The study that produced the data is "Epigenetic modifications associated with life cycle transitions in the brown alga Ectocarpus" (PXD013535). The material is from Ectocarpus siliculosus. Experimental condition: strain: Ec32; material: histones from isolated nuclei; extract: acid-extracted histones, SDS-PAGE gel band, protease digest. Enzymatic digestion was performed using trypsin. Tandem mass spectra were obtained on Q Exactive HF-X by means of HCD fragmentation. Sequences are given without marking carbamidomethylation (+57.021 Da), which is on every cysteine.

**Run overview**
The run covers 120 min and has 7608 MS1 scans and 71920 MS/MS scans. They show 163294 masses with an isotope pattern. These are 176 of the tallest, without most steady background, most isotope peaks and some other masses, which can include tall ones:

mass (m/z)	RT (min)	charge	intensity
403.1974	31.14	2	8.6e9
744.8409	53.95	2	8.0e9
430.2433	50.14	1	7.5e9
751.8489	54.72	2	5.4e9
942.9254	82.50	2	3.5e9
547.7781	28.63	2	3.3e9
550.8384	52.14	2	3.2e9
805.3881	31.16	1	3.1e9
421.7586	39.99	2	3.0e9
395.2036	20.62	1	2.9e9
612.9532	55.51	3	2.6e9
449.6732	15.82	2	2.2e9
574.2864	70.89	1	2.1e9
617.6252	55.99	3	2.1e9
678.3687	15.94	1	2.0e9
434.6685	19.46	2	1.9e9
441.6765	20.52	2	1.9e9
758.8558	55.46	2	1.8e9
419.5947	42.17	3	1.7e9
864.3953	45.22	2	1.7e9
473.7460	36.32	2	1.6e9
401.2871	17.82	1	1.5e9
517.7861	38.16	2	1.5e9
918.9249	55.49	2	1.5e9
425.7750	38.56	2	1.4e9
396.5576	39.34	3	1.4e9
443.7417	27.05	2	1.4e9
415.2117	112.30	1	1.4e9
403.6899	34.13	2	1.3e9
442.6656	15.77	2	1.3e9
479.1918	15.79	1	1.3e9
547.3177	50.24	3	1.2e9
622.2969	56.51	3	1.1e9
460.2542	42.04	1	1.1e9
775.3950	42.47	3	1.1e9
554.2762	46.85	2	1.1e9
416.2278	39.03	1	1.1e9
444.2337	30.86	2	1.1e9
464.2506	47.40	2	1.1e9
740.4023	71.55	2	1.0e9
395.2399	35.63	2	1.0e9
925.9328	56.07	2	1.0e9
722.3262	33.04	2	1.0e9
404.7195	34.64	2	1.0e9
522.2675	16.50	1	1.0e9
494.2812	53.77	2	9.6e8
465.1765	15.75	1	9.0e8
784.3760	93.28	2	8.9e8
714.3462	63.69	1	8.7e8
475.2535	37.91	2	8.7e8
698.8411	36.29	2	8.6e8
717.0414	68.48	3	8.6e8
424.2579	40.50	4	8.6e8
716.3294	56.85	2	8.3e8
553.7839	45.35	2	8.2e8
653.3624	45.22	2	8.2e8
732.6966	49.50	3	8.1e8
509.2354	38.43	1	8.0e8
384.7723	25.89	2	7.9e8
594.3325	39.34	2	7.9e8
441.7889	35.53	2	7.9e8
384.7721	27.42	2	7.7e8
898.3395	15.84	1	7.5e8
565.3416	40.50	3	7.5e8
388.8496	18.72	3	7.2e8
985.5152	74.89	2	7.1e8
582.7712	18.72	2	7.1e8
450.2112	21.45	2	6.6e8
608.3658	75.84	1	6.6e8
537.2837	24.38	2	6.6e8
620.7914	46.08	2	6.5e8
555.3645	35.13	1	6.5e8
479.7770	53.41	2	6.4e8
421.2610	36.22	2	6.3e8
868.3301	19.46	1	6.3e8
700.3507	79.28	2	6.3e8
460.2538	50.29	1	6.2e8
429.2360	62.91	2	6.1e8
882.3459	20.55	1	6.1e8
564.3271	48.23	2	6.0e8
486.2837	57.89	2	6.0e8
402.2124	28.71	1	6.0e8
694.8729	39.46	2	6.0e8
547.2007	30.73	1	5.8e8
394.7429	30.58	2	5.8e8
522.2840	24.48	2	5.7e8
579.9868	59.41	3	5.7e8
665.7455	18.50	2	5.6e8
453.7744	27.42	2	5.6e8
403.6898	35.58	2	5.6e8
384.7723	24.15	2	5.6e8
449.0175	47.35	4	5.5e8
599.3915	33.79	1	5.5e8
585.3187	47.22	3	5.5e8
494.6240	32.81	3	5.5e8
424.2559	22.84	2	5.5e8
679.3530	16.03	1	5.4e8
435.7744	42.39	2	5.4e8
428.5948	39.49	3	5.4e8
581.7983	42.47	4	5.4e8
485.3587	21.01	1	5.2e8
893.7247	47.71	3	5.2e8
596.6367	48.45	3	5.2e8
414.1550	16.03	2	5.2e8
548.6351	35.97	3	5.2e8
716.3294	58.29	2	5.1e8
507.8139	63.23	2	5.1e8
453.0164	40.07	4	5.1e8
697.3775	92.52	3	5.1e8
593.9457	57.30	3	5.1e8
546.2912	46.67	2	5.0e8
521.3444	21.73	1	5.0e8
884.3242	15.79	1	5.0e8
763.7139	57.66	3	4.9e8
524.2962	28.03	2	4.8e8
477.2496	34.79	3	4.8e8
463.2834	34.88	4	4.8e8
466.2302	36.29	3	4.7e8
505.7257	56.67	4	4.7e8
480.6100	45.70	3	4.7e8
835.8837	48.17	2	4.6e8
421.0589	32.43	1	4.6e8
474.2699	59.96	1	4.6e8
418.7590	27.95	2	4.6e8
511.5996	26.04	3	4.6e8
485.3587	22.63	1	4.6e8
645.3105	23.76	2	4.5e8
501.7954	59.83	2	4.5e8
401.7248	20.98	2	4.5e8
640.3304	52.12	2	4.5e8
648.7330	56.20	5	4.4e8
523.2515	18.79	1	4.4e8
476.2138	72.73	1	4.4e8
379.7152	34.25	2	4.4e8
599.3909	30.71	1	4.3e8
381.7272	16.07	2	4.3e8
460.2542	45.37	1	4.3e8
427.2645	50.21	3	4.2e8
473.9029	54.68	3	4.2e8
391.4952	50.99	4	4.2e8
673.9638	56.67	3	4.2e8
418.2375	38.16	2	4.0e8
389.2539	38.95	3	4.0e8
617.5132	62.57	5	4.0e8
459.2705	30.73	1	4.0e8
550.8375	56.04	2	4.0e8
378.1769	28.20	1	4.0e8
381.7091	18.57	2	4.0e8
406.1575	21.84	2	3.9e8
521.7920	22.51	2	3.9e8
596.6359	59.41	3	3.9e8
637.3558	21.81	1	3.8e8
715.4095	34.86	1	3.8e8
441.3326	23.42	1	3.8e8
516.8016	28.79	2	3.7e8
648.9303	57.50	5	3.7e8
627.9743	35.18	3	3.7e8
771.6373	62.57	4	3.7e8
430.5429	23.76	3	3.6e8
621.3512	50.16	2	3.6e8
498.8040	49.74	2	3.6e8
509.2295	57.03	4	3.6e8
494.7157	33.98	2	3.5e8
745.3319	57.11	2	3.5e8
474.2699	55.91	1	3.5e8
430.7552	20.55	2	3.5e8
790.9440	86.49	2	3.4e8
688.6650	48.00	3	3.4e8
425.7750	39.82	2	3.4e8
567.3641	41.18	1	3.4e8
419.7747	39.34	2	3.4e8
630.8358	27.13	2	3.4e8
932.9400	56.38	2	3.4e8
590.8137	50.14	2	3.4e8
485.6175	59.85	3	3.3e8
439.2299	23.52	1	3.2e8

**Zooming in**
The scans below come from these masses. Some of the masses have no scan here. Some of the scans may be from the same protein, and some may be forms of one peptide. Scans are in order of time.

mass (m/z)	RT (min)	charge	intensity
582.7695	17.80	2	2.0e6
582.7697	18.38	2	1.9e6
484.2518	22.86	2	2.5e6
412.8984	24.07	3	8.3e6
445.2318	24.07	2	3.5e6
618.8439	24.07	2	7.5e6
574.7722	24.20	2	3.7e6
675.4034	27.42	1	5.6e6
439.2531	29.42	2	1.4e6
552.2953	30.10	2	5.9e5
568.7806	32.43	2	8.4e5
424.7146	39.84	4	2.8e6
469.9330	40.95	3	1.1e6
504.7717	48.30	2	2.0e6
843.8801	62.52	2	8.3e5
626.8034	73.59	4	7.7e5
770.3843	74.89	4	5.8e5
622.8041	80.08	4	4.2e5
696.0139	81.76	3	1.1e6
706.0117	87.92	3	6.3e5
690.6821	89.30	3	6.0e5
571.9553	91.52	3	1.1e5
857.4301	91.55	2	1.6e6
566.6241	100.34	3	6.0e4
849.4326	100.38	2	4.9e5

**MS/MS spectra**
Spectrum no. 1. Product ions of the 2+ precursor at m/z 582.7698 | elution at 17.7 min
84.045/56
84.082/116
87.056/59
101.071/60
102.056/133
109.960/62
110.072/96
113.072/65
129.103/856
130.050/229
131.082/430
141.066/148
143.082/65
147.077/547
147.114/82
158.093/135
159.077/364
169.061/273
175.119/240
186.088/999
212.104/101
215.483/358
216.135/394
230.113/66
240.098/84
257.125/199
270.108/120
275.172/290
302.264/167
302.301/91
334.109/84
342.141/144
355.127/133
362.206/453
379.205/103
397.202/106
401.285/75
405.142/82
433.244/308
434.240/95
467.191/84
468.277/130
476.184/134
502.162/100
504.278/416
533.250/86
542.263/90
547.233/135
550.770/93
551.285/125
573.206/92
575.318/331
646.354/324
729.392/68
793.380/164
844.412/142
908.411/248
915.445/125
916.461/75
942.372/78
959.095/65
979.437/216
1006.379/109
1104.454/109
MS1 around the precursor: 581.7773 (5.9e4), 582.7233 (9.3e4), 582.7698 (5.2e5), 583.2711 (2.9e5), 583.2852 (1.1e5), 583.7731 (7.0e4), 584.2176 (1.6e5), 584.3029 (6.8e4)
Peaks accounted for: y1+ 147.077; y2+ 275.172; y3+ 362.206; y4+ 433.244; y5+ 504.278; y6+ 575.318; y7+ 646.354; y8+ 793.380; y8++ 397.202; y9+ 908.411; y10+ 979.437; b2+ 186.088; b3+ 257.125; y1-NH3+ 130.050; y8-CH4SO+ 729.392; b2-NH3+ 169.061; b3-NH3+ 240.098; b4-NH3+ 355.127; b5-NH3+ 502.162; b6-NH3+ 573.206; a2+ 158.093; parent-CH4SO++ 550.770; int AS-CO 131.082; int AS-H2O 141.066; int AA 143.082; int AS 159.077; int AAS-H2O 212.104; int SK 216.135; int AAS 230.113; int ADM(ox) 334.109; int ADM(ox)A 405.142; immonium Q-NH3 84.045; immonium K-NH3 84.082; immonium N 87.056; immonium Q 101.071
Ranked matches:
1. ANADM(ox)AAAASKQ (confidence 0.99)
Protein: Uncharacterized protein (Esi_0148_0073, D8LFF8)

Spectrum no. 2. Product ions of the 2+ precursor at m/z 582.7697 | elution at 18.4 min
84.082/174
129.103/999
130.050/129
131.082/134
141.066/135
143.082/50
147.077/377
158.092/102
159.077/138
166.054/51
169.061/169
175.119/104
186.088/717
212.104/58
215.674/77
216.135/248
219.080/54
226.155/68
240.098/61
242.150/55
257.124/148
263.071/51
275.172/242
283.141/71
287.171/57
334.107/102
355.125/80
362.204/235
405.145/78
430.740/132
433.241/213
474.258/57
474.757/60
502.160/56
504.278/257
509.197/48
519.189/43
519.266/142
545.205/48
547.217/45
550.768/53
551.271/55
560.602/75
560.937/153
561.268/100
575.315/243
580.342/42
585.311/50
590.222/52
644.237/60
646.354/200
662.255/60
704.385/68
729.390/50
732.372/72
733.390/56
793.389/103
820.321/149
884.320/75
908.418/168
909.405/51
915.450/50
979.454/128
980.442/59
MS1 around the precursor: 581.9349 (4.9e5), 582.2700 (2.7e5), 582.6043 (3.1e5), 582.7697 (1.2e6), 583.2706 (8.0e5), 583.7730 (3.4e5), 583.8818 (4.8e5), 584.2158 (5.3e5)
Same precursor as scan 1. The peaks in common include scan 1's y3+, y4+, y5+, y6+, y7+, y8+, y9+ and y10+.
Peaks accounted for: y1+ 147.077; y2+ 275.172; y3+ 362.204; y4+ 433.241; y5+ 504.278; y6+ 575.315; y7+ 646.354; y8+ 793.389; y9+ 908.418; y10+ 979.454; b2+ 186.088; b3+ 257.124; b5+ 519.189; b6+ 590.222; y1-NH3+ 130.050; y8-CH4SO+ 729.390; y10-CH4SO+ 915.450; b2-NH3+ 169.061; b3-NH3+ 240.098; b4-NH3+ 355.125; b5-NH3+ 502.160; b7-NH3+ 644.237; a2+ 158.092; parent-CH4SO++ 550.768; int AS-CO 131.082; int AS-H2O 141.066; int AA 143.082; int AS 159.077; int SK 216.135; int M(ox)A 219.080; int DM(ox) 263.071; int ASK 287.171; int ADM(ox) 334.107; int ADM(ox)A 405.145; immonium K-NH3 84.082; parent-CH4SO++ isotope 551.271
Ranked matches:
1. ANADM(ox)AAAASKQ (confidence 0.99)
Protein: Uncharacterized protein (Esi_0148_0073, D8LFF8)

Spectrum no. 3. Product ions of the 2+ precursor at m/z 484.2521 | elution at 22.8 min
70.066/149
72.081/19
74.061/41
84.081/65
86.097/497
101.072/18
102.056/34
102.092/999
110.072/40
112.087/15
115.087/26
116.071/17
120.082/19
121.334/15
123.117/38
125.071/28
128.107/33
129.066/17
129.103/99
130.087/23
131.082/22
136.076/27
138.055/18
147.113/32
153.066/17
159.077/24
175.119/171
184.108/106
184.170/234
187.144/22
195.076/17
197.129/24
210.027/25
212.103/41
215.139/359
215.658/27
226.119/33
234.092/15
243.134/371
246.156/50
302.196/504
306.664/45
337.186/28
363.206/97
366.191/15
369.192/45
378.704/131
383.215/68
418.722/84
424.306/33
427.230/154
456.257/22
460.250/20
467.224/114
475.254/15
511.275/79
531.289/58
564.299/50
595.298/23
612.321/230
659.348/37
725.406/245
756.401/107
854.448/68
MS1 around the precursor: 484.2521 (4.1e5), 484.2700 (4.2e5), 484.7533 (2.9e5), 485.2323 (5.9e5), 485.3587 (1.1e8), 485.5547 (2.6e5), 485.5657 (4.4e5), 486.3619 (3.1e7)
Peaks accounted for: y1+ 175.119; y4+ 460.250; y5+ 531.289; y6+ 659.348; y7+ 756.401; y7++ 378.704; y8++ 427.230; b2+ 212.103; b2-NH3+ 195.076; a2+ 184.108; immonium P 70.066; immonium V 72.081; immonium Q 101.072; immonium R-NH3 112.087
Ranked matches:
1. NPPQAAVDR (confidence 0.99)
Protein: Uncharacterized protein (Esi_0148_0073, D8LFF8)
Another precursor seems to contribute: IEITQHAR, 2+, precursor 484.27. Ions: b2+ 243.134; y2+ 246.156; y3+ 383.215; y4+ 511.275; y5+ 612.321; y6+ 725.406; y7+ 854.448

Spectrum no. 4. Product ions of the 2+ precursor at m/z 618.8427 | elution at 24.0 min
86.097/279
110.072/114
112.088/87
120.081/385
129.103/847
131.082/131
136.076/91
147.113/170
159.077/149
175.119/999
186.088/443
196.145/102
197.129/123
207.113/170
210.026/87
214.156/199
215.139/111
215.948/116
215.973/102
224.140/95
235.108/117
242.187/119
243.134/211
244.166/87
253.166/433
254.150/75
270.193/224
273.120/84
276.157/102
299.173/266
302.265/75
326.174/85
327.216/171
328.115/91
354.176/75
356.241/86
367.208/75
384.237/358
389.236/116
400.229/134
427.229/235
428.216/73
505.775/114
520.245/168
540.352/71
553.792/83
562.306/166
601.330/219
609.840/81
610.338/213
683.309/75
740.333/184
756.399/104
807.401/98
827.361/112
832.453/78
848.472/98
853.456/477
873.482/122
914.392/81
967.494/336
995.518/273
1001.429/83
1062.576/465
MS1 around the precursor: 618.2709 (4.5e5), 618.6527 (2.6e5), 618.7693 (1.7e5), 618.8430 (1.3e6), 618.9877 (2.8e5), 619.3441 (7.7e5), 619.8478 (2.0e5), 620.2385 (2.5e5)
Against scan 3, the neutral mass is about 269.18 Da heavier. Recurring here: that scan's y1+, y7+ and y8++.
Peaks accounted for: y1+ 175.119; y7+ 756.399; y8+ 853.456; y8++ 427.229; y9+ 967.494; y10++ 562.306; b2+ 270.193; b3+ 384.237; b8+ 848.472; b10+ 1062.576; y2-NH3+ 273.120; y10-NH3++ 553.792; b2-NH3+ 253.166; b3-NH3+ 367.208; a3+ 356.241; parent-H2O++ 609.840; parent-NH3++ 610.338; immonium L/I 86.097; immonium R-NH3 112.088
Ranked matches:
1. IRNPPQAAVDR (confidence 0.98)
Protein: Uncharacterized protein (Esi_0148_0073, D8LFF8)
Another precursor seems to contribute: FSSSSGYGGGSSR, 2+, precursor 618.27. Ions: b2+ 235.108; y6+ 520.245; y7+ 683.309; y8+ 740.333; y9+ 827.361; y11+ 1001.429

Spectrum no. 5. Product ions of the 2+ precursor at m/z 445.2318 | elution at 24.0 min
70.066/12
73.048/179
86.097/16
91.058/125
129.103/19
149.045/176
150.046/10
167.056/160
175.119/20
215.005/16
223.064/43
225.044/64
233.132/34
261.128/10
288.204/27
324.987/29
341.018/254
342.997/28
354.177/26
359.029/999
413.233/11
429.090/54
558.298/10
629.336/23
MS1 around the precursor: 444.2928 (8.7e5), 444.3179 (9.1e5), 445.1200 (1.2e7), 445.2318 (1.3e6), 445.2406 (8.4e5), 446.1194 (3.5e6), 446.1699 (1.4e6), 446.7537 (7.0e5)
Peaks accounted for: y1+ 175.119; y5+ 558.298; y6+ 629.336; b2+ 261.128; a2+ 233.132; parent-CH4SO++ 413.233; immonium P 70.066; immonium L/I 86.097
Ranked matches:
1. M(ox)LANPATR (confidence 0.90)
Protein: Uncharacterized protein (Esi_0148_0073, D8LFF8)

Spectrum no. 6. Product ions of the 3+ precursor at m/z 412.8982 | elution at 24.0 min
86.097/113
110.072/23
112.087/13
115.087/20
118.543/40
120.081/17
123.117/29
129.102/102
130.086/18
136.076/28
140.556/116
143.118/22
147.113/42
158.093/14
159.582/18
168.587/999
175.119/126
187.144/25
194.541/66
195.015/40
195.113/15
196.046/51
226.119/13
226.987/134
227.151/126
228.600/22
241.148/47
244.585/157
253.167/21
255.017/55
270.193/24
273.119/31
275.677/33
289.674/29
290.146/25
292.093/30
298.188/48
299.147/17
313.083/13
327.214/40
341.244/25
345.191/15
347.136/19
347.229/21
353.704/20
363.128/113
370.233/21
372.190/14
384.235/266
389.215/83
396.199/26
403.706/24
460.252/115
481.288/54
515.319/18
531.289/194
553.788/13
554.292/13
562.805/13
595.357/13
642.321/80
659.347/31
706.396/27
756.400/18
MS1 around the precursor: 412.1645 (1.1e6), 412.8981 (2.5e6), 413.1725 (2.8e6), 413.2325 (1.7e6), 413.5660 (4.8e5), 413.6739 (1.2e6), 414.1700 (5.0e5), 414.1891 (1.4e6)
The same neutral mass as scan 4, at another charge and at about the same time. The peaks in common include scan 4's b2+, b3+, y1+ and y7+.
Peaks accounted for: y1+ 175.119; y2+ 290.146; y3+ 389.215; y3++ 195.113; y4+ 460.252; y5+ 531.289; y6+ 659.347; y7+ 756.400; b2+ 270.193; b3+ 384.235; b4+ 481.288; b4++ 241.148; b5++ 289.674; b6+ 706.396; b6++ 353.704; y1-NH3+ 158.093; y2-NH3+ 273.119; y3-NH3+ 372.190; y6-NH3+ 642.321; y10-NH3++ 553.788; b2-NH3+ 253.167; b6-NH3++ 345.191; immonium L/I 86.097; immonium R-NH3 112.087; y10-NH3++ isotope 554.292
Ranked matches:
1. IRNPPQAAVDR (confidence 0.99)
Protein: Uncharacterized protein (Esi_0148_0073, D8LFF8)

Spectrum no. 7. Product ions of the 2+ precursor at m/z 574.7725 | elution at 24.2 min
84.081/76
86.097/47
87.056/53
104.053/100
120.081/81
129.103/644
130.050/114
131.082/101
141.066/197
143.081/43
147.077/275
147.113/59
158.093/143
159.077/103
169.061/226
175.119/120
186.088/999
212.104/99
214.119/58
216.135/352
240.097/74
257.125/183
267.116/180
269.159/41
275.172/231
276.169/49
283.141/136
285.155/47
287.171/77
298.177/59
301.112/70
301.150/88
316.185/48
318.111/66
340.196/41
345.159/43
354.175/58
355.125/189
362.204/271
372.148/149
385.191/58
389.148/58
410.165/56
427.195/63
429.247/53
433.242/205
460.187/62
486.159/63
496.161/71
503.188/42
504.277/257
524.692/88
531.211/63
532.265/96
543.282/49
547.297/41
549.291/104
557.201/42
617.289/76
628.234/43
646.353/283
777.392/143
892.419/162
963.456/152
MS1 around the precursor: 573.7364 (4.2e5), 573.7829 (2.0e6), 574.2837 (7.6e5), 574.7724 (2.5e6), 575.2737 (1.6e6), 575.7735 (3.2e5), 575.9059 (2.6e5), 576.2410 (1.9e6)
Against scan 2, this peptide measures about 15.99 Da lighter. The peaks in common include scan 2's b2+, b3+, y1+, y2+, y3+, y4+, y5+ and y7+. Moved by the same mass: scan 2's b5+ to 503.188, y8+ to 777.392, y9+ to 892.419, y10+ to 963.456.
Peaks accounted for: y1+ 147.077; y2+ 275.172; y3+ 362.204; y4+ 433.242; y5+ 504.277; y7+ 646.353; y8+ 777.392; y9+ 892.419; y10+ 963.456; b2+ 186.088; b3+ 257.125; b4+ 372.148; b5+ 503.188; y1-NH3+ 130.050; b2-NH3+ 169.061; b3-NH3+ 240.097; b4-NH3+ 355.125; b6-NH3+ 557.201; b7-NH3+ 628.234; a2+ 158.093; int AS-CO 131.082; int AS-H2O 141.066; int AA 143.081; int AS 159.077; int AAA 214.119; int SK 216.135; int ASK-H2O 269.159; int AAAA 285.155; int ASK 287.171; int NAD 301.112; int AAAS 301.150; int ADM 318.111; int MAAA 345.159; int ADMA 389.148; immonium K-NH3 84.081; immonium N 87.056; immonium M 104.053
Ranked matches:
1. ANADMAAAASKQ (confidence 0.99)
Protein: Uncharacterized protein (Esi_0148_0073, D8LFF8)

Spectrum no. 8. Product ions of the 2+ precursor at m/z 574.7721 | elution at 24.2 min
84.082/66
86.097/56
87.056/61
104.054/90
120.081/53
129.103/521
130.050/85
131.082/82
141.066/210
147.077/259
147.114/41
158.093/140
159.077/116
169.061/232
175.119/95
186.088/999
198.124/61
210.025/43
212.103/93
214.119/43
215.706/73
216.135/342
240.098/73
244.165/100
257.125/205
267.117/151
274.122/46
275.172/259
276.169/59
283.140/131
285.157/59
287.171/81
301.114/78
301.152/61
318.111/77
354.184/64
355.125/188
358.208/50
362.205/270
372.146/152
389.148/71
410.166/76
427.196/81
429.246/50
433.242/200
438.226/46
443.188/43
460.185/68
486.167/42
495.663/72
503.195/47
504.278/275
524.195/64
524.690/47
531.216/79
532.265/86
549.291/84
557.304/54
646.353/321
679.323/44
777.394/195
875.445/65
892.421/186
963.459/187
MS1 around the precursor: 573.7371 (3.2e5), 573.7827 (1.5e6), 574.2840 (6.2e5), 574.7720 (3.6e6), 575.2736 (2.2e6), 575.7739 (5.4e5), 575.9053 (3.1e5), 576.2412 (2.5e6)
The same precursor as scan 7 and at about the same time. Shared peaks include that scan's y2+, y3+, y4+, y5+, y7+, y8+, y9+ and y10+.
Peaks accounted for: y1+ 147.077; y2+ 275.172; y3+ 362.205; y4+ 433.242; y5+ 504.278; y7+ 646.353; y8+ 777.394; y9+ 892.421; y10+ 963.459; b2+ 186.088; b3+ 257.125; b5+ 503.195; y1-NH3+ 130.050; y6-H2O+ 557.304; b2-NH3+ 169.061; b3-NH3+ 240.098; b4-NH3+ 355.125; b5-NH3+ 486.167; a2+ 158.093; int AS-CO 131.082; int AS-H2O 141.066; int AS 159.077; int SK-H2O 198.124; int AAA 214.119; int SK 216.135; int MAA 274.122; int AAAA 285.157; int ASK 287.171; int NAD 301.114; int AAAS 301.152; int ADM 318.111; int AASK 358.208; int ADMA 389.148; immonium K-NH3 84.082; immonium N 87.056; immonium M 104.054
Ranked matches:
1. ANADMAAAASKQ (confidence 0.99)
Protein: Uncharacterized protein (Esi_0148_0073, D8LFF8)

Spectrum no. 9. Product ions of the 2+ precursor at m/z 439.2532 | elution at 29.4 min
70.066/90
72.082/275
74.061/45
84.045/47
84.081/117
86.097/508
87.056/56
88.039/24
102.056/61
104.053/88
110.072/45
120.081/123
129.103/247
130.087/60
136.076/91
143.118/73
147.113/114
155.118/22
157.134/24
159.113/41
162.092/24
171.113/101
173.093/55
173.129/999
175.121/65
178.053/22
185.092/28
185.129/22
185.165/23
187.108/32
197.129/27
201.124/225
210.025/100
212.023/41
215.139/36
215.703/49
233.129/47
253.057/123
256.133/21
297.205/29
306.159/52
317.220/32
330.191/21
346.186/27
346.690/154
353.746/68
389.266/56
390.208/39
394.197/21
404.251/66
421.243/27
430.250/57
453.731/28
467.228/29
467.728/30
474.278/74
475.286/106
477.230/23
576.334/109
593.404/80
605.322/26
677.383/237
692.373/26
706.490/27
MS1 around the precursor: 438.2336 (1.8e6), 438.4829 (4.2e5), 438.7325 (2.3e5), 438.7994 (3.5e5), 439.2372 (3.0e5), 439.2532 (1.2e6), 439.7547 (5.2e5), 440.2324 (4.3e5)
Peaks accounted for: y1+ 147.113; y4+ 404.251; y5+ 475.286; y6+ 576.334; y7+ 677.383; b2+ 201.124; y1-H2O+ 129.103; y1-NH3+ 130.087; y7-H2O++ 330.191; a2+ 173.129; parent-H2O++ 430.250; int TA 173.093; immonium V 72.082; immonium T 74.061; immonium K-NH3 84.081; immonium L/I 86.097
Ranked matches:
1. LSTTAGVTK (confidence 0.80)
2. something unlisted (confidence 0.20)
Protein: SprT-like domain-containing protein (Esi_0042_0003, D7G0U3), if the peptide is right

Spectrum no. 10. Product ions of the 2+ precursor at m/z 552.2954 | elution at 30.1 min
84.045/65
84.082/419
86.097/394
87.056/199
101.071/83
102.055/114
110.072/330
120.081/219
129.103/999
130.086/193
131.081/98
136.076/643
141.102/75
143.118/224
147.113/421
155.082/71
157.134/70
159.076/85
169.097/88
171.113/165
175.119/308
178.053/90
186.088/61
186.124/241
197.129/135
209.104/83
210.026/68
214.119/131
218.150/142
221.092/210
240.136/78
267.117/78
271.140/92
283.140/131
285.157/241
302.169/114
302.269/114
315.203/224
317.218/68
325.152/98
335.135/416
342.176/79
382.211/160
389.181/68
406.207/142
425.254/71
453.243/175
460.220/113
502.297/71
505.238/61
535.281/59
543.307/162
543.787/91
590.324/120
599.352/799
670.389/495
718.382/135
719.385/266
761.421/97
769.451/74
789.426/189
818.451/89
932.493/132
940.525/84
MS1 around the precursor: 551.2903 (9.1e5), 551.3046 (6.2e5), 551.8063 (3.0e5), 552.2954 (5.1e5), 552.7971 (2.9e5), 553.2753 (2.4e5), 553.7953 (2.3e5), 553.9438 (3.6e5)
Peaks accounted for: y1+ 147.113; y2+ 218.150; y3+ 317.218; y6+ 502.297; y7+ 599.352; y8+ 670.389; y9+ 769.451; y11+ 940.525; b2+ 221.092; b3+ 335.135; b5+ 505.238; y1-H2O+ 129.103; y1-NH3+ 130.086; parent-NH3++ 543.787; int GGA 186.088; int GNV 271.140; int APGG 283.140; int NVA 285.157; int GNVA 342.176; int NVAP 382.211; int PGGAVA 453.243; immonium K-NH3 84.082; immonium N 87.056; immonium Y 136.076
Ranked matches:
1. YGNVAPGGAVAK (confidence 0.99)
Protein: dihydroxy-acid dehydratase (DAD, D7FUG8)

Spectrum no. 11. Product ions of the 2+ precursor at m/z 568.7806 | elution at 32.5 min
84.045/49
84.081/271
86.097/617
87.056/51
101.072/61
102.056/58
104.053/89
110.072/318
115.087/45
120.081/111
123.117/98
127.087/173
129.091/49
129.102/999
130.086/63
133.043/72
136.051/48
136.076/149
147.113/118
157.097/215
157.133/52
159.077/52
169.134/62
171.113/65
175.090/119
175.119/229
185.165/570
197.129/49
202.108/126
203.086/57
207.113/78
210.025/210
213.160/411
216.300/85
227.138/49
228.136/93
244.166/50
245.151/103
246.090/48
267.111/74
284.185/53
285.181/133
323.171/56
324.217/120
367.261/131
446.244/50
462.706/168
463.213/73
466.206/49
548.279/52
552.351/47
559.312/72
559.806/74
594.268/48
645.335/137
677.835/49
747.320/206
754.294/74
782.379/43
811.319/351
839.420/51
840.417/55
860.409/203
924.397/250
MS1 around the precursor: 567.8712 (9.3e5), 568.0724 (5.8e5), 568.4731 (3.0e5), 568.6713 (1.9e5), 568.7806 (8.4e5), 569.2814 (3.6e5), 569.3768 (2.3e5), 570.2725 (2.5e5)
Peaks accounted for: y1+ 175.119; y4+ 466.206; y5+ 594.268; y6+ 754.294; y7+ 811.319; y8+ 924.397; y8++ 462.706; b2+ 213.160; y7-CH4SO+ 747.320; y8-CH4SO+ 860.409; a2+ 185.165; immonium Q-NH3 84.045; immonium L/I 86.097; immonium Q 101.072; immonium M 104.053; immonium C(cam) 133.043
Ranked matches:
1. LVIGCQM(ox)GSR (confidence 0.99)
Protein: Ntdin (Esi_0080_0094, D7G7C7)

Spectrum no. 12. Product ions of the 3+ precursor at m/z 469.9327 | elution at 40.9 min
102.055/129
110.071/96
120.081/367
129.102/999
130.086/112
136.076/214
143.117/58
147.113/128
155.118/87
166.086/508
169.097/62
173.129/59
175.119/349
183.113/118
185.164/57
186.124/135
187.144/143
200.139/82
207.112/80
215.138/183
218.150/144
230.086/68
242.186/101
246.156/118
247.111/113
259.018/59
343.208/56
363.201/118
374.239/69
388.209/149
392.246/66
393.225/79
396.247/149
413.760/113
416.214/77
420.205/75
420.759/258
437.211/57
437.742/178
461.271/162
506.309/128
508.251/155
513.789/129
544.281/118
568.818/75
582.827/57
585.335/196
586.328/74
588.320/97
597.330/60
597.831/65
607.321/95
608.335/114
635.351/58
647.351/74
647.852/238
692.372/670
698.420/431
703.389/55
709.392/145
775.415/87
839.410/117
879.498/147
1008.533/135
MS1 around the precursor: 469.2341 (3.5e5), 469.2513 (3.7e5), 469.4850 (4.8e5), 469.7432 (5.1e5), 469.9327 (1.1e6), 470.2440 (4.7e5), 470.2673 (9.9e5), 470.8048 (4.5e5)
Peaks accounted for: y1+ 147.113; y2+ 218.150; y4+ 374.239; y5+ 461.271; y6+ 608.335; y7+ 709.392; y9+ 879.498; y10+ 1008.533; y11++ 568.818; y12++ 597.330; y13++ 647.852; b2+ 215.138; y1-H2O+ 129.102; y1-NH3+ 130.086; y2-H2O+ 200.139; y12-H2O++ 588.320; a2+ 187.144; int TGKE 416.214; immonium E 102.055; immonium F 120.081; y12++ isotope 597.831
Ranked matches:
1. ITGKEGLTFSGVAK (confidence 0.99)
Protein: dihydroxy-acid dehydratase (DAD, D7FUG8)
Another precursor seems to contribute: VM(ox)GELFAR, 2+, precursor 469.74. Ions: y1+ 175.119; y2+ 246.156; b2+ 247.111; y3+ 393.225; y4+ 506.309; y5+ 635.351; y6+ 692.372; y7+ 839.410

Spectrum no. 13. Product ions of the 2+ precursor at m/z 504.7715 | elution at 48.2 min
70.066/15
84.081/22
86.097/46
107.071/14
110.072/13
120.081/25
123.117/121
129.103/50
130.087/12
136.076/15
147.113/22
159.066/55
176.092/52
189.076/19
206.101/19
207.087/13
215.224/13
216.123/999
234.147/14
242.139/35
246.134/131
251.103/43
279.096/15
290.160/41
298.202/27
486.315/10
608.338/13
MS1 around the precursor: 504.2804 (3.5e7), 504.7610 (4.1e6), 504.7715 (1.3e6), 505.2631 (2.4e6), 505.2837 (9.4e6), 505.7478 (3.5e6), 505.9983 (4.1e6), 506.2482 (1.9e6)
Peaks accounted for: y1+ 147.113; y6+ 608.338; y1-H2O+ 129.103; y1-NH3+ 130.087; immonium K-NH3 84.081; immonium L/I 86.097; immonium F 120.081
Ranked matches:
1. EGLTFSGVAK (confidence 0.60)
2. something unlisted (confidence 0.40)
Protein: dihydroxy-acid dehydratase (DAD, D7FUG8), if the peptide is right

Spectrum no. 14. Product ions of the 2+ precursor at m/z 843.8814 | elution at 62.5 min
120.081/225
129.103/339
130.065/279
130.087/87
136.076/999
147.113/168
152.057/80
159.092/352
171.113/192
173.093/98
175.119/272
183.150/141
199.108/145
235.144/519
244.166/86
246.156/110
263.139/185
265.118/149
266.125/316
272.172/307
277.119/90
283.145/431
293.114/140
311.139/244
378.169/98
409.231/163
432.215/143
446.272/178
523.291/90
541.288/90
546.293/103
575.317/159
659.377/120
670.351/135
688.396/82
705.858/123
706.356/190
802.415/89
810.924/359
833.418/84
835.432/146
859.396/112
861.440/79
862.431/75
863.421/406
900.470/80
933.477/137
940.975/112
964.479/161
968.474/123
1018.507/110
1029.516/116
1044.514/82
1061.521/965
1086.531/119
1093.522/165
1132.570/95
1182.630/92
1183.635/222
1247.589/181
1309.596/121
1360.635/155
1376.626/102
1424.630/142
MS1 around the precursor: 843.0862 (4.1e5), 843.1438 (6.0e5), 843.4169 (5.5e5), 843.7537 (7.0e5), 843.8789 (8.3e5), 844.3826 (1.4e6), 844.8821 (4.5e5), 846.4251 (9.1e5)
Peaks accounted for: y1+ 175.119; y2+ 246.156; y4+ 446.272; y5+ 575.317; y6+ 688.396; y7+ 835.432; y8+ 964.479; y9+ 1093.522; y11+ 1309.596; y12+ 1424.630; b2+ 263.139; b3+ 378.169; y9-CH4SO+ 1029.516; a2+ 235.144; immonium Y 136.076
Ranked matches:
1. VYDSEEEM(ox)LESLAR (confidence 0.99)
Protein: dihydroxy-acid dehydratase (DAD, D7FUG8)

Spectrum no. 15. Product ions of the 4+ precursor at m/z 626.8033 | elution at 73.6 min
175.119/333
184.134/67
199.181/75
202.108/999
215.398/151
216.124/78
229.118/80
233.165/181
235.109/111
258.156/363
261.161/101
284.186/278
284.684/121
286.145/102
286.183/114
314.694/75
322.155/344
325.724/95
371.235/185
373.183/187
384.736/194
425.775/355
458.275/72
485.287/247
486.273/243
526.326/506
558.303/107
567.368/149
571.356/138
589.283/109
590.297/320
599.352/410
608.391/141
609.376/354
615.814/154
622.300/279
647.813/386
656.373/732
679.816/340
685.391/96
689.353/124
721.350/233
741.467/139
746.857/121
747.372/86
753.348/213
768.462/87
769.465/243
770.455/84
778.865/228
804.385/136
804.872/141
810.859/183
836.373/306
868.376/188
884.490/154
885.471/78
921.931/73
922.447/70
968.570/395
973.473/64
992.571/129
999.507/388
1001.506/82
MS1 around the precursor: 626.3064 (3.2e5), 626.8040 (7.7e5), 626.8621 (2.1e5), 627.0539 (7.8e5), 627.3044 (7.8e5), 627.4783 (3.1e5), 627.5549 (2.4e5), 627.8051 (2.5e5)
Peaks accounted for: y1+ 175.119; y2+ 322.155; y9++ 622.300; y10++ 679.816; y11++ 753.348; y12++ 810.859; y13++ 868.376; b3+ 373.183; b4+ 486.273; b5+ 599.352; b6+ 656.373; b7+ 769.465; b8+ 884.490; b9+ 999.507; y2-CH4SO+ 258.156; y10-CH4SO++ 647.813; y11-CH4SO++ 721.350; y12-CH4SO++ 778.865; y13-CH4SO++ 836.373; a4+ 458.275; a5+ 571.356; a7+ 741.467
Ranked matches:
1. TDRLIGLDDFDYM(ox)LLNRDM(ox)R (confidence 0.99)
Protein: Uncharacterized protein (Esi_0148_0073, D8LFF8)

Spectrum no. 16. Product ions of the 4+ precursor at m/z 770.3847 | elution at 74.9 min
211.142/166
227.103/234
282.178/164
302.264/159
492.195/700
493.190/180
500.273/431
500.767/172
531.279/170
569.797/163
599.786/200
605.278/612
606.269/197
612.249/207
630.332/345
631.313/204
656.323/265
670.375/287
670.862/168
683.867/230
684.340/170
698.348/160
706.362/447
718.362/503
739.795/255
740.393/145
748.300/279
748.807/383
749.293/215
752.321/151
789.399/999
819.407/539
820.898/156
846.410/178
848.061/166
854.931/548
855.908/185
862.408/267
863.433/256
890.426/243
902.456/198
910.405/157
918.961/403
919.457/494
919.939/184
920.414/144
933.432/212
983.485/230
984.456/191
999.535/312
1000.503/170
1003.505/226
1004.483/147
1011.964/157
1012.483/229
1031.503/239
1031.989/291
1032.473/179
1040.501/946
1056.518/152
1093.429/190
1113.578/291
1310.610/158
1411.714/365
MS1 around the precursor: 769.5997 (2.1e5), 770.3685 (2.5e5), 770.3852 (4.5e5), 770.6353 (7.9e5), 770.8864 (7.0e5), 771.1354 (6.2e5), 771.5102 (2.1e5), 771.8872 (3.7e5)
Peaks accounted for: y4+ 492.195; y5+ 605.278; y6+ 718.362; y7+ 789.399; y9+ 999.535; y9++ 500.273; y11+ 1113.578; b9+ 890.426; b10+ 1003.505; b14+ 1411.714; b14++ 706.362; b16++ 819.407; b17++ 854.931; b18++ 918.961; b19++ 983.485; b21++ 1040.501; b7-H2O+ 612.249; b21-H2O++ 1031.503; b21-NH3++ 1031.989; int PE 227.103; b18++ isotope 919.457
Ranked matches:
1. FSGGSHGFIIGHITPEAQEGGPIALLKDDD (confidence 0.90)
Protein: dihydroxy-acid dehydratase (DAD, D7FUG8)

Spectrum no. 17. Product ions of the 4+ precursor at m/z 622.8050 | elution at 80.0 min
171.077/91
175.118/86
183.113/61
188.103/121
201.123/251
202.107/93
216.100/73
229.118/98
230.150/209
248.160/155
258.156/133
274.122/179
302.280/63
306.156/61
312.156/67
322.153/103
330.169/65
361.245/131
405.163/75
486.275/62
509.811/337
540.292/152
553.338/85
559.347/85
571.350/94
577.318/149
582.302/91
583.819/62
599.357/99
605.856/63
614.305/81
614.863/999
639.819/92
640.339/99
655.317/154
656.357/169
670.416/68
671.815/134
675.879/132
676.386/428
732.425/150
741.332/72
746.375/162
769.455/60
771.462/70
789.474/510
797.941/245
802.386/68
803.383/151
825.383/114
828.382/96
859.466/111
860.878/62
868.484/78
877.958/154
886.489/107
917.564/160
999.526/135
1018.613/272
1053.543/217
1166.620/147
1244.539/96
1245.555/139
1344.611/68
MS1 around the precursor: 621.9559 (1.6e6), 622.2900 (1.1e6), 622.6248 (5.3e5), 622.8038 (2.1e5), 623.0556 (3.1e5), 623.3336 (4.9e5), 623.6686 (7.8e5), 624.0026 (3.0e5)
Compared with scan 15, the neutral mass is about 15.99 Da lighter. Shared peaks include scan 15's b4+, b5+, b7+, b9+, y1+ and y2+. Moved by the same mass, divided by the ion's charge: that scan's y9++ to 614.305, y10++ to 671.815.
Peaks accounted for: y1+ 175.118; y2+ 322.153; y9++ 614.305; y10++ 671.815; b4+ 486.275; b5+ 599.357; b7+ 769.455; b9+ 999.526; y2-CH4SO+ 258.156; y6-H2O+ 802.386; y6-NH3+ 803.383; y9-CH4SO++ 582.302; y10-CH4SO++ 639.819
Ranked matches:
1. TDRLIGLDDFDYMLLNRDM(ox)R (confidence 0.85)
2. TDRLIGLDDFDYM(ox)LLNRDMR (confidence 0.05)
The fragments leave the site open.
Protein: Uncharacterized protein (Esi_0148_0073, D8LFF8)

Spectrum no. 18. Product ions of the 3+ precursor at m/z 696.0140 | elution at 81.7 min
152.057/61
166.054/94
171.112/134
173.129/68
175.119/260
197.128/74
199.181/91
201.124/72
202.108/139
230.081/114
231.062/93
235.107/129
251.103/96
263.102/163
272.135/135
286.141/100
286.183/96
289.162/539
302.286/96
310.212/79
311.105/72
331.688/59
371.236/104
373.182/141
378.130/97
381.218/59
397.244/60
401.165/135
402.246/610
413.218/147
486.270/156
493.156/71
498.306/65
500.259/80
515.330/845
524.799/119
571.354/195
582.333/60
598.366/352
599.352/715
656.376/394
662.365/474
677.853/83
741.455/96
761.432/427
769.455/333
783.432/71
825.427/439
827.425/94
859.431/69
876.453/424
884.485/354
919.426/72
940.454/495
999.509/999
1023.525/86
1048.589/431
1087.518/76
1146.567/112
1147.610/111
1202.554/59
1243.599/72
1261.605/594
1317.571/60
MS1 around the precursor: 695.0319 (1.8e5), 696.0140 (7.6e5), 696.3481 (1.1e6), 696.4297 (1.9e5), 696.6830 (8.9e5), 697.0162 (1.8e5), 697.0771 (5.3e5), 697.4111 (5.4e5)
Against scan 17, this peptide measures about 402.17 Da lighter. Recurring here: scan 17's b4+, b5+, b7+, b9+ and y1+. Moved by the same mass, divided by the ion's charge: that scan's y9++ to 413.218 (y6++ here).
Peaks accounted for: y1+ 175.119; y2+ 289.162; y3+ 402.246; y4+ 515.330; y5+ 662.365; y5++ 331.688; y6+ 825.427; y6++ 413.218; y7+ 940.454; y8+ 1087.518; y9+ 1202.554; y10+ 1317.571; b3+ 373.182; b4+ 486.270; b5+ 599.352; b6+ 656.376; b7+ 769.455; b8+ 884.485; b9+ 999.509; b9++ 500.259; b10+ 1146.567; b11+ 1261.605; y2-NH3+ 272.135; y4-NH3+ 498.306; y5-CH4SO+ 598.366; y6-CH4SO+ 761.432; y6-CH4SO++ 381.218; y7-CH4SO+ 876.453; y8-CH4SO+ 1023.525; b11-H2O+ 1243.599; a5+ 571.354; int IG 171.112; int DD 231.062; int DF-CO 235.107; int DF 263.102; int GLD 286.141; int YM(ox) 311.105; int DDF 378.130; int GLDD 401.165; int DDFD 493.156
Ranked matches:
1. TDRLIGLDDFDYM(ox)LLNR (confidence 0.99)
Protein: Uncharacterized protein (Esi_0148_0073, D8LFF8)

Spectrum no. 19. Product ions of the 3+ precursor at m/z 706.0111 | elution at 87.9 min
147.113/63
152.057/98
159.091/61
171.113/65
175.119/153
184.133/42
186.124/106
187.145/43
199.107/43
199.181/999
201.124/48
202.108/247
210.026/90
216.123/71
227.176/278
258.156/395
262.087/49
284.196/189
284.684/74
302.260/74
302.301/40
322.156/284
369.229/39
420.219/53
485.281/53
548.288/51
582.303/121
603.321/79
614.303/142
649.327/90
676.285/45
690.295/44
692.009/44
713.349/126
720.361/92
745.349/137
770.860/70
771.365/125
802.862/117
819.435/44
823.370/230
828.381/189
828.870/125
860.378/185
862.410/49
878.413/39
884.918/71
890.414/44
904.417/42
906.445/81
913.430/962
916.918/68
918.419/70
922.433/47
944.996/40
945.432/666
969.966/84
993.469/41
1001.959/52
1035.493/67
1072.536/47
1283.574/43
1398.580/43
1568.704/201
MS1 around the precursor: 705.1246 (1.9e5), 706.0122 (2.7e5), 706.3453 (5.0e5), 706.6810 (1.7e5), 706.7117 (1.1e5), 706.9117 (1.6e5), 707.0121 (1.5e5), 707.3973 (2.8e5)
Compared with scan 17, this peptide measures about 372.18 Da lighter. The peaks in common include scan 17's y1+, y2+ and y9++. Moved by the same mass: that scan's b5+ to 227.176 (b2+ here).
Peaks accounted for: y1+ 175.119; y2+ 322.156; y9++ 614.303; y11++ 745.349; y12++ 802.862; y13++ 860.378; y14++ 916.918; y15++ 945.432; y16++ 1001.959; b2+ 227.176; b3+ 284.196; y2-CH4SO+ 258.156; y5-NH3+ 690.295; y9-CH4SO++ 582.303; y11-CH4SO++ 713.349; y12-CH4SO++ 770.860; y13-CH4SO++ 828.381; y14-CH4SO++ 884.918; y15-CH4SO++ 913.430; y16-NH3++ 993.469; a2+ 199.181; y12-CH4SO++ isotope 771.365
Ranked matches:
1. LIGLDDFDYMLLNRDM(ox)R (confidence 0.98)
Protein: Uncharacterized protein (Esi_0148_0073, D8LFF8)

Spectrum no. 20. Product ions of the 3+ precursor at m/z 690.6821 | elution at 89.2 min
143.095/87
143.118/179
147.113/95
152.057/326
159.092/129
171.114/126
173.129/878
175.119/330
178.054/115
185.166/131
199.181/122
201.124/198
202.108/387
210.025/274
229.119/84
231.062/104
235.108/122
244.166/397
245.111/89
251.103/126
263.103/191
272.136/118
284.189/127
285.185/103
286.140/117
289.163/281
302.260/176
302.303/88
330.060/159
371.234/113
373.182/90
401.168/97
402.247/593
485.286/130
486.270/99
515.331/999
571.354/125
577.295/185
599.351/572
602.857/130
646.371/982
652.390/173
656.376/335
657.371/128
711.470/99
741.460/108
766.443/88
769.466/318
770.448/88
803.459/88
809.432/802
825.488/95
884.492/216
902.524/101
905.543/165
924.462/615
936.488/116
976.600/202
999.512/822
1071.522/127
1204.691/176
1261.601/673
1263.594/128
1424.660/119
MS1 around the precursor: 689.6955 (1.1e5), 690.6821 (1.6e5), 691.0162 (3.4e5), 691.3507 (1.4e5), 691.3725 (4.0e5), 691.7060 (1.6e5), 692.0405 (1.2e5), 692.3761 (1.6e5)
Compared with scan 18, the neutral mass is about 16.00 Da lighter. Shared peaks include that scan's b7+, b8+, b9+, b11+, y1+, y2+, y3+ and y4+. Shifted by that mass: scan 18's y5+ to 646.371, y6+ to 809.432, y7+ to 924.462, y8+ to 1071.522.
Peaks accounted for: y1+ 175.119; y2+ 289.163; y3+ 402.247; y4+ 515.331; y5+ 646.371; y6+ 809.432; y7+ 924.462; y8+ 1071.522; b3+ 373.182; b4+ 486.270; b5+ 599.351; b6+ 656.376; b7+ 769.466; b8+ 884.492; b9+ 999.512; b11+ 1261.601; b12+ 1424.660; y2-NH3+ 272.136; a5+ 571.354; a7+ 741.460; int IG-CO 143.118; int IG 171.114; int LD-CO 201.124; int LD 229.119; int DD 231.062; int DF-CO 235.108; int DF 263.103; int GLD 286.140; int GLDD 401.168
Ranked matches:
1. TDRLIGLDDFDYMLLNR (confidence 0.99)
Protein: Uncharacterized protein (Esi_0148_0073, D8LFF8)

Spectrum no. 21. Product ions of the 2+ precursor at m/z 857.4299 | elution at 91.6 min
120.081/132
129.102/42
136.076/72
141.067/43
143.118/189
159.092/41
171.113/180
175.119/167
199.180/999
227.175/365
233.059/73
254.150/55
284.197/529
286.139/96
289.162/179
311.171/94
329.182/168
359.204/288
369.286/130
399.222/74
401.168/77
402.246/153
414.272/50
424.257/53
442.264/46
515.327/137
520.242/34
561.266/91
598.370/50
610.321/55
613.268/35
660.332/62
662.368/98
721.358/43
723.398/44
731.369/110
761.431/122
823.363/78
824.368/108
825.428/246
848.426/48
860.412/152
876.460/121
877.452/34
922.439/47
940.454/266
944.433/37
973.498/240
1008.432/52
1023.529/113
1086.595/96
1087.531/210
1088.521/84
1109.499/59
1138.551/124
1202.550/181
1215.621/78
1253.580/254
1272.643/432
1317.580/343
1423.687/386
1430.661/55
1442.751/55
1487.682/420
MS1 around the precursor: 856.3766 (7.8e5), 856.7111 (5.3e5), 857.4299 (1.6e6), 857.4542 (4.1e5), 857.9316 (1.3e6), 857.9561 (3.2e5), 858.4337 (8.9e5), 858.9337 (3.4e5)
Relative to scan 18, the neutral mass is about 372.17 Da lighter. Shared peaks include that scan's y3+, y4+, y5+, y6+, y7+, y8+, y9+ and y10+. Shifted by that mass: that scan's b5+ to 227.175 (b2+ here), b6+ to 284.197 (b3+ here).
Peaks accounted for: y1+ 175.119; y2+ 289.162; y3+ 402.246; y4+ 515.327; y5+ 662.368; y6+ 825.428; y7+ 940.454; y8+ 1087.531; y9+ 1202.550; y10+ 1317.580; y11+ 1430.661; y12+ 1487.682; b2+ 227.175; b3+ 284.197; y5-CH4SO+ 598.370; y6-CH4SO+ 761.431; y7-CH4SO+ 876.460; y7-H2O+ 922.439; y8-CH4SO+ 1023.529; y9-CH4SO+ 1138.551; y10-CH4SO+ 1253.580; y12-CH4SO+ 1423.687; a2+ 199.180; parent-H2O++ 848.426; int IG-CO 143.118; int IG 171.113; int GLD 286.139; int IGLD 399.222; int GLDD 401.168; immonium F 120.081; immonium Y 136.076
Ranked matches:
1. LIGLDDFDYM(ox)LLNR (confidence 0.99)
Protein: Uncharacterized protein (Esi_0148_0073, D8LFF8)
Another precursor seems to contribute: GTIGIGEIIEAVSDPSR, 2+, precursor 857.45. Ions: b4+ 329.182; y3+ 359.204; b5+ 442.264; y5+ 561.266; y6+ 660.332; y7+ 731.369; y8+ 860.412; y9+ 973.498; y11+ 1215.621; y12+ 1272.643; y14+ 1442.751

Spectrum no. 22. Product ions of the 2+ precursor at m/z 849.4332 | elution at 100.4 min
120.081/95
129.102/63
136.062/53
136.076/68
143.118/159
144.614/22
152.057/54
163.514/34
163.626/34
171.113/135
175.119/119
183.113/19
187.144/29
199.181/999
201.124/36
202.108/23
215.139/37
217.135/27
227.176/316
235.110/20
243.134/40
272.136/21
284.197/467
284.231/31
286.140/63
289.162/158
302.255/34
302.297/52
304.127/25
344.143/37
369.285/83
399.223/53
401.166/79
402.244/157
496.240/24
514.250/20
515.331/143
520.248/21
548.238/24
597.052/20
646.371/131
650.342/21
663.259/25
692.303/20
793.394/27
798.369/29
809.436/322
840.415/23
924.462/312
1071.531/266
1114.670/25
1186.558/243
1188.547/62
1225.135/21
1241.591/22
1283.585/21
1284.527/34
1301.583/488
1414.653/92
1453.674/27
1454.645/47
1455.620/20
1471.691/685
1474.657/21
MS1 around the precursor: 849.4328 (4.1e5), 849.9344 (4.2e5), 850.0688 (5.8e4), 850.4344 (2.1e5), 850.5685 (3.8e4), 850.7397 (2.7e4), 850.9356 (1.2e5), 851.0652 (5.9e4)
Relative to scan 21, the neutral mass is about 15.99 Da lighter. The peaks in common include that scan's b2+, b3+, y1+, y2+, y3+ and y4+. Moved by the same mass: that scan's y5+ to 646.371, y6+ to 809.436, y7+ to 924.462, y8+ to 1071.531, y9+ to 1186.558.
Peaks accounted for: y1+ 175.119; y2+ 289.162; y3+ 402.244; y4+ 515.331; y5+ 646.371; y6+ 809.436; y7+ 924.462; y8+ 1071.531; y9+ 1186.558; y10+ 1301.583; y12+ 1471.691; b2+ 227.176; b3+ 284.197; y2-NH3+ 272.136; y10-H2O+ 1283.585; y12-H2O+ 1453.674; a2+ 199.181; int IG-CO 143.118; int IG 171.113; int GLD 286.140; int LDD 344.143; int IGLD 399.223; int GLDD 401.166; immonium F 120.081; immonium Y 136.076
Ranked matches:
1. LIGLDDFDYMLLNR (confidence 0.99)
Protein: Uncharacterized protein (Esi_0148_0073, D8LFF8)

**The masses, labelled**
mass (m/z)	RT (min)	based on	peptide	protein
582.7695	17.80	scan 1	ANADM(ox)AAAASKQ	Uncharacterized protein (D8LFF8)
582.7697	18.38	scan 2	ANADM(ox)AAAASKQ	Uncharacterized protein (D8LFF8)
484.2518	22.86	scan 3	NPPQAAVDR	Uncharacterized protein (D8LFF8)
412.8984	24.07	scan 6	IRNPPQAAVDR	Uncharacterized protein (D8LFF8)
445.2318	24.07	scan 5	M(ox)LANPATR	Uncharacterized protein (D8LFF8)
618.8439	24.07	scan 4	IRNPPQAAVDR	Uncharacterized protein (D8LFF8)
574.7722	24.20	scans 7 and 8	ANADMAAAASKQ	Uncharacterized protein (D8LFF8)
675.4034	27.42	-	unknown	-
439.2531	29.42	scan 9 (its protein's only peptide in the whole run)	LSTTAGVTK (uncertain)	SprT-like domain-containing protein (D7G0U3), if the peptide is right (rests on one peptide)
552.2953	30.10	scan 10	YGNVAPGGAVAK	DAD
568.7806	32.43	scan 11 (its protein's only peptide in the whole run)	LVIGCQM(ox)GSR	Ntdin (D7G7C7) (rests on one peptide)
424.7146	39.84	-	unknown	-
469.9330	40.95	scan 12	ITGKEGLTFSGVAK	DAD
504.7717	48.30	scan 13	EGLTFSGVAK (uncertain)	DAD, if the peptide is right
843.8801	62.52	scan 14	VYDSEEEM(ox)LESLAR	DAD
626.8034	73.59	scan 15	TDRLIGLDDFDYM(ox)LLNRDM(ox)R	Uncharacterized protein (D8LFF8)
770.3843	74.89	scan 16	FSGGSHGFIIGHITPEAQEGGPIALLKDDD	DAD
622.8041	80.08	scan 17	TDRLIGLDDFDYMLLNRDM(ox)R (site uncertain)	Uncharacterized protein (D8LFF8)
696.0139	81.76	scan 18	TDRLIGLDDFDYM(ox)LLNR	Uncharacterized protein (D8LFF8)
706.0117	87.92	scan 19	LIGLDDFDYMLLNRDM(ox)R	Uncharacterized protein (D8LFF8)
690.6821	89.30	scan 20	TDRLIGLDDFDYMLLNR	Uncharacterized protein (D8LFF8)
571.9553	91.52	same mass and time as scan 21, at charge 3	LIGLDDFDYM(ox)LLNR	Uncharacterized protein (D8LFF8)
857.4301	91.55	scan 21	LIGLDDFDYM(ox)LLNR	Uncharacterized protein (D8LFF8)
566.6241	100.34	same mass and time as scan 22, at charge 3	LIGLDDFDYMLLNR	Uncharacterized protein (D8LFF8)
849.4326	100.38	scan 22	LIGLDDFDYMLLNR	Uncharacterized protein (D8LFF8)

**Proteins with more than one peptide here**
- Scans 1, 2, 3, 4, 5, 6, 7, 8, 15, 17, 18, 19, 20, 21 and 22: 8 peptides of Uncharacterized protein (Esi_0148_0073, D8LFF8). These scans cover residues 19-57 and 63-74 of its 74 residues.
- Scans 10, 12, 14 and 16: 4 peptides of dihydroxy-acid dehydratase (DAD, D7FUG8). These scans cover residues 39-78 and 127-156 of its 213 residues. Scan 13 may belong here too.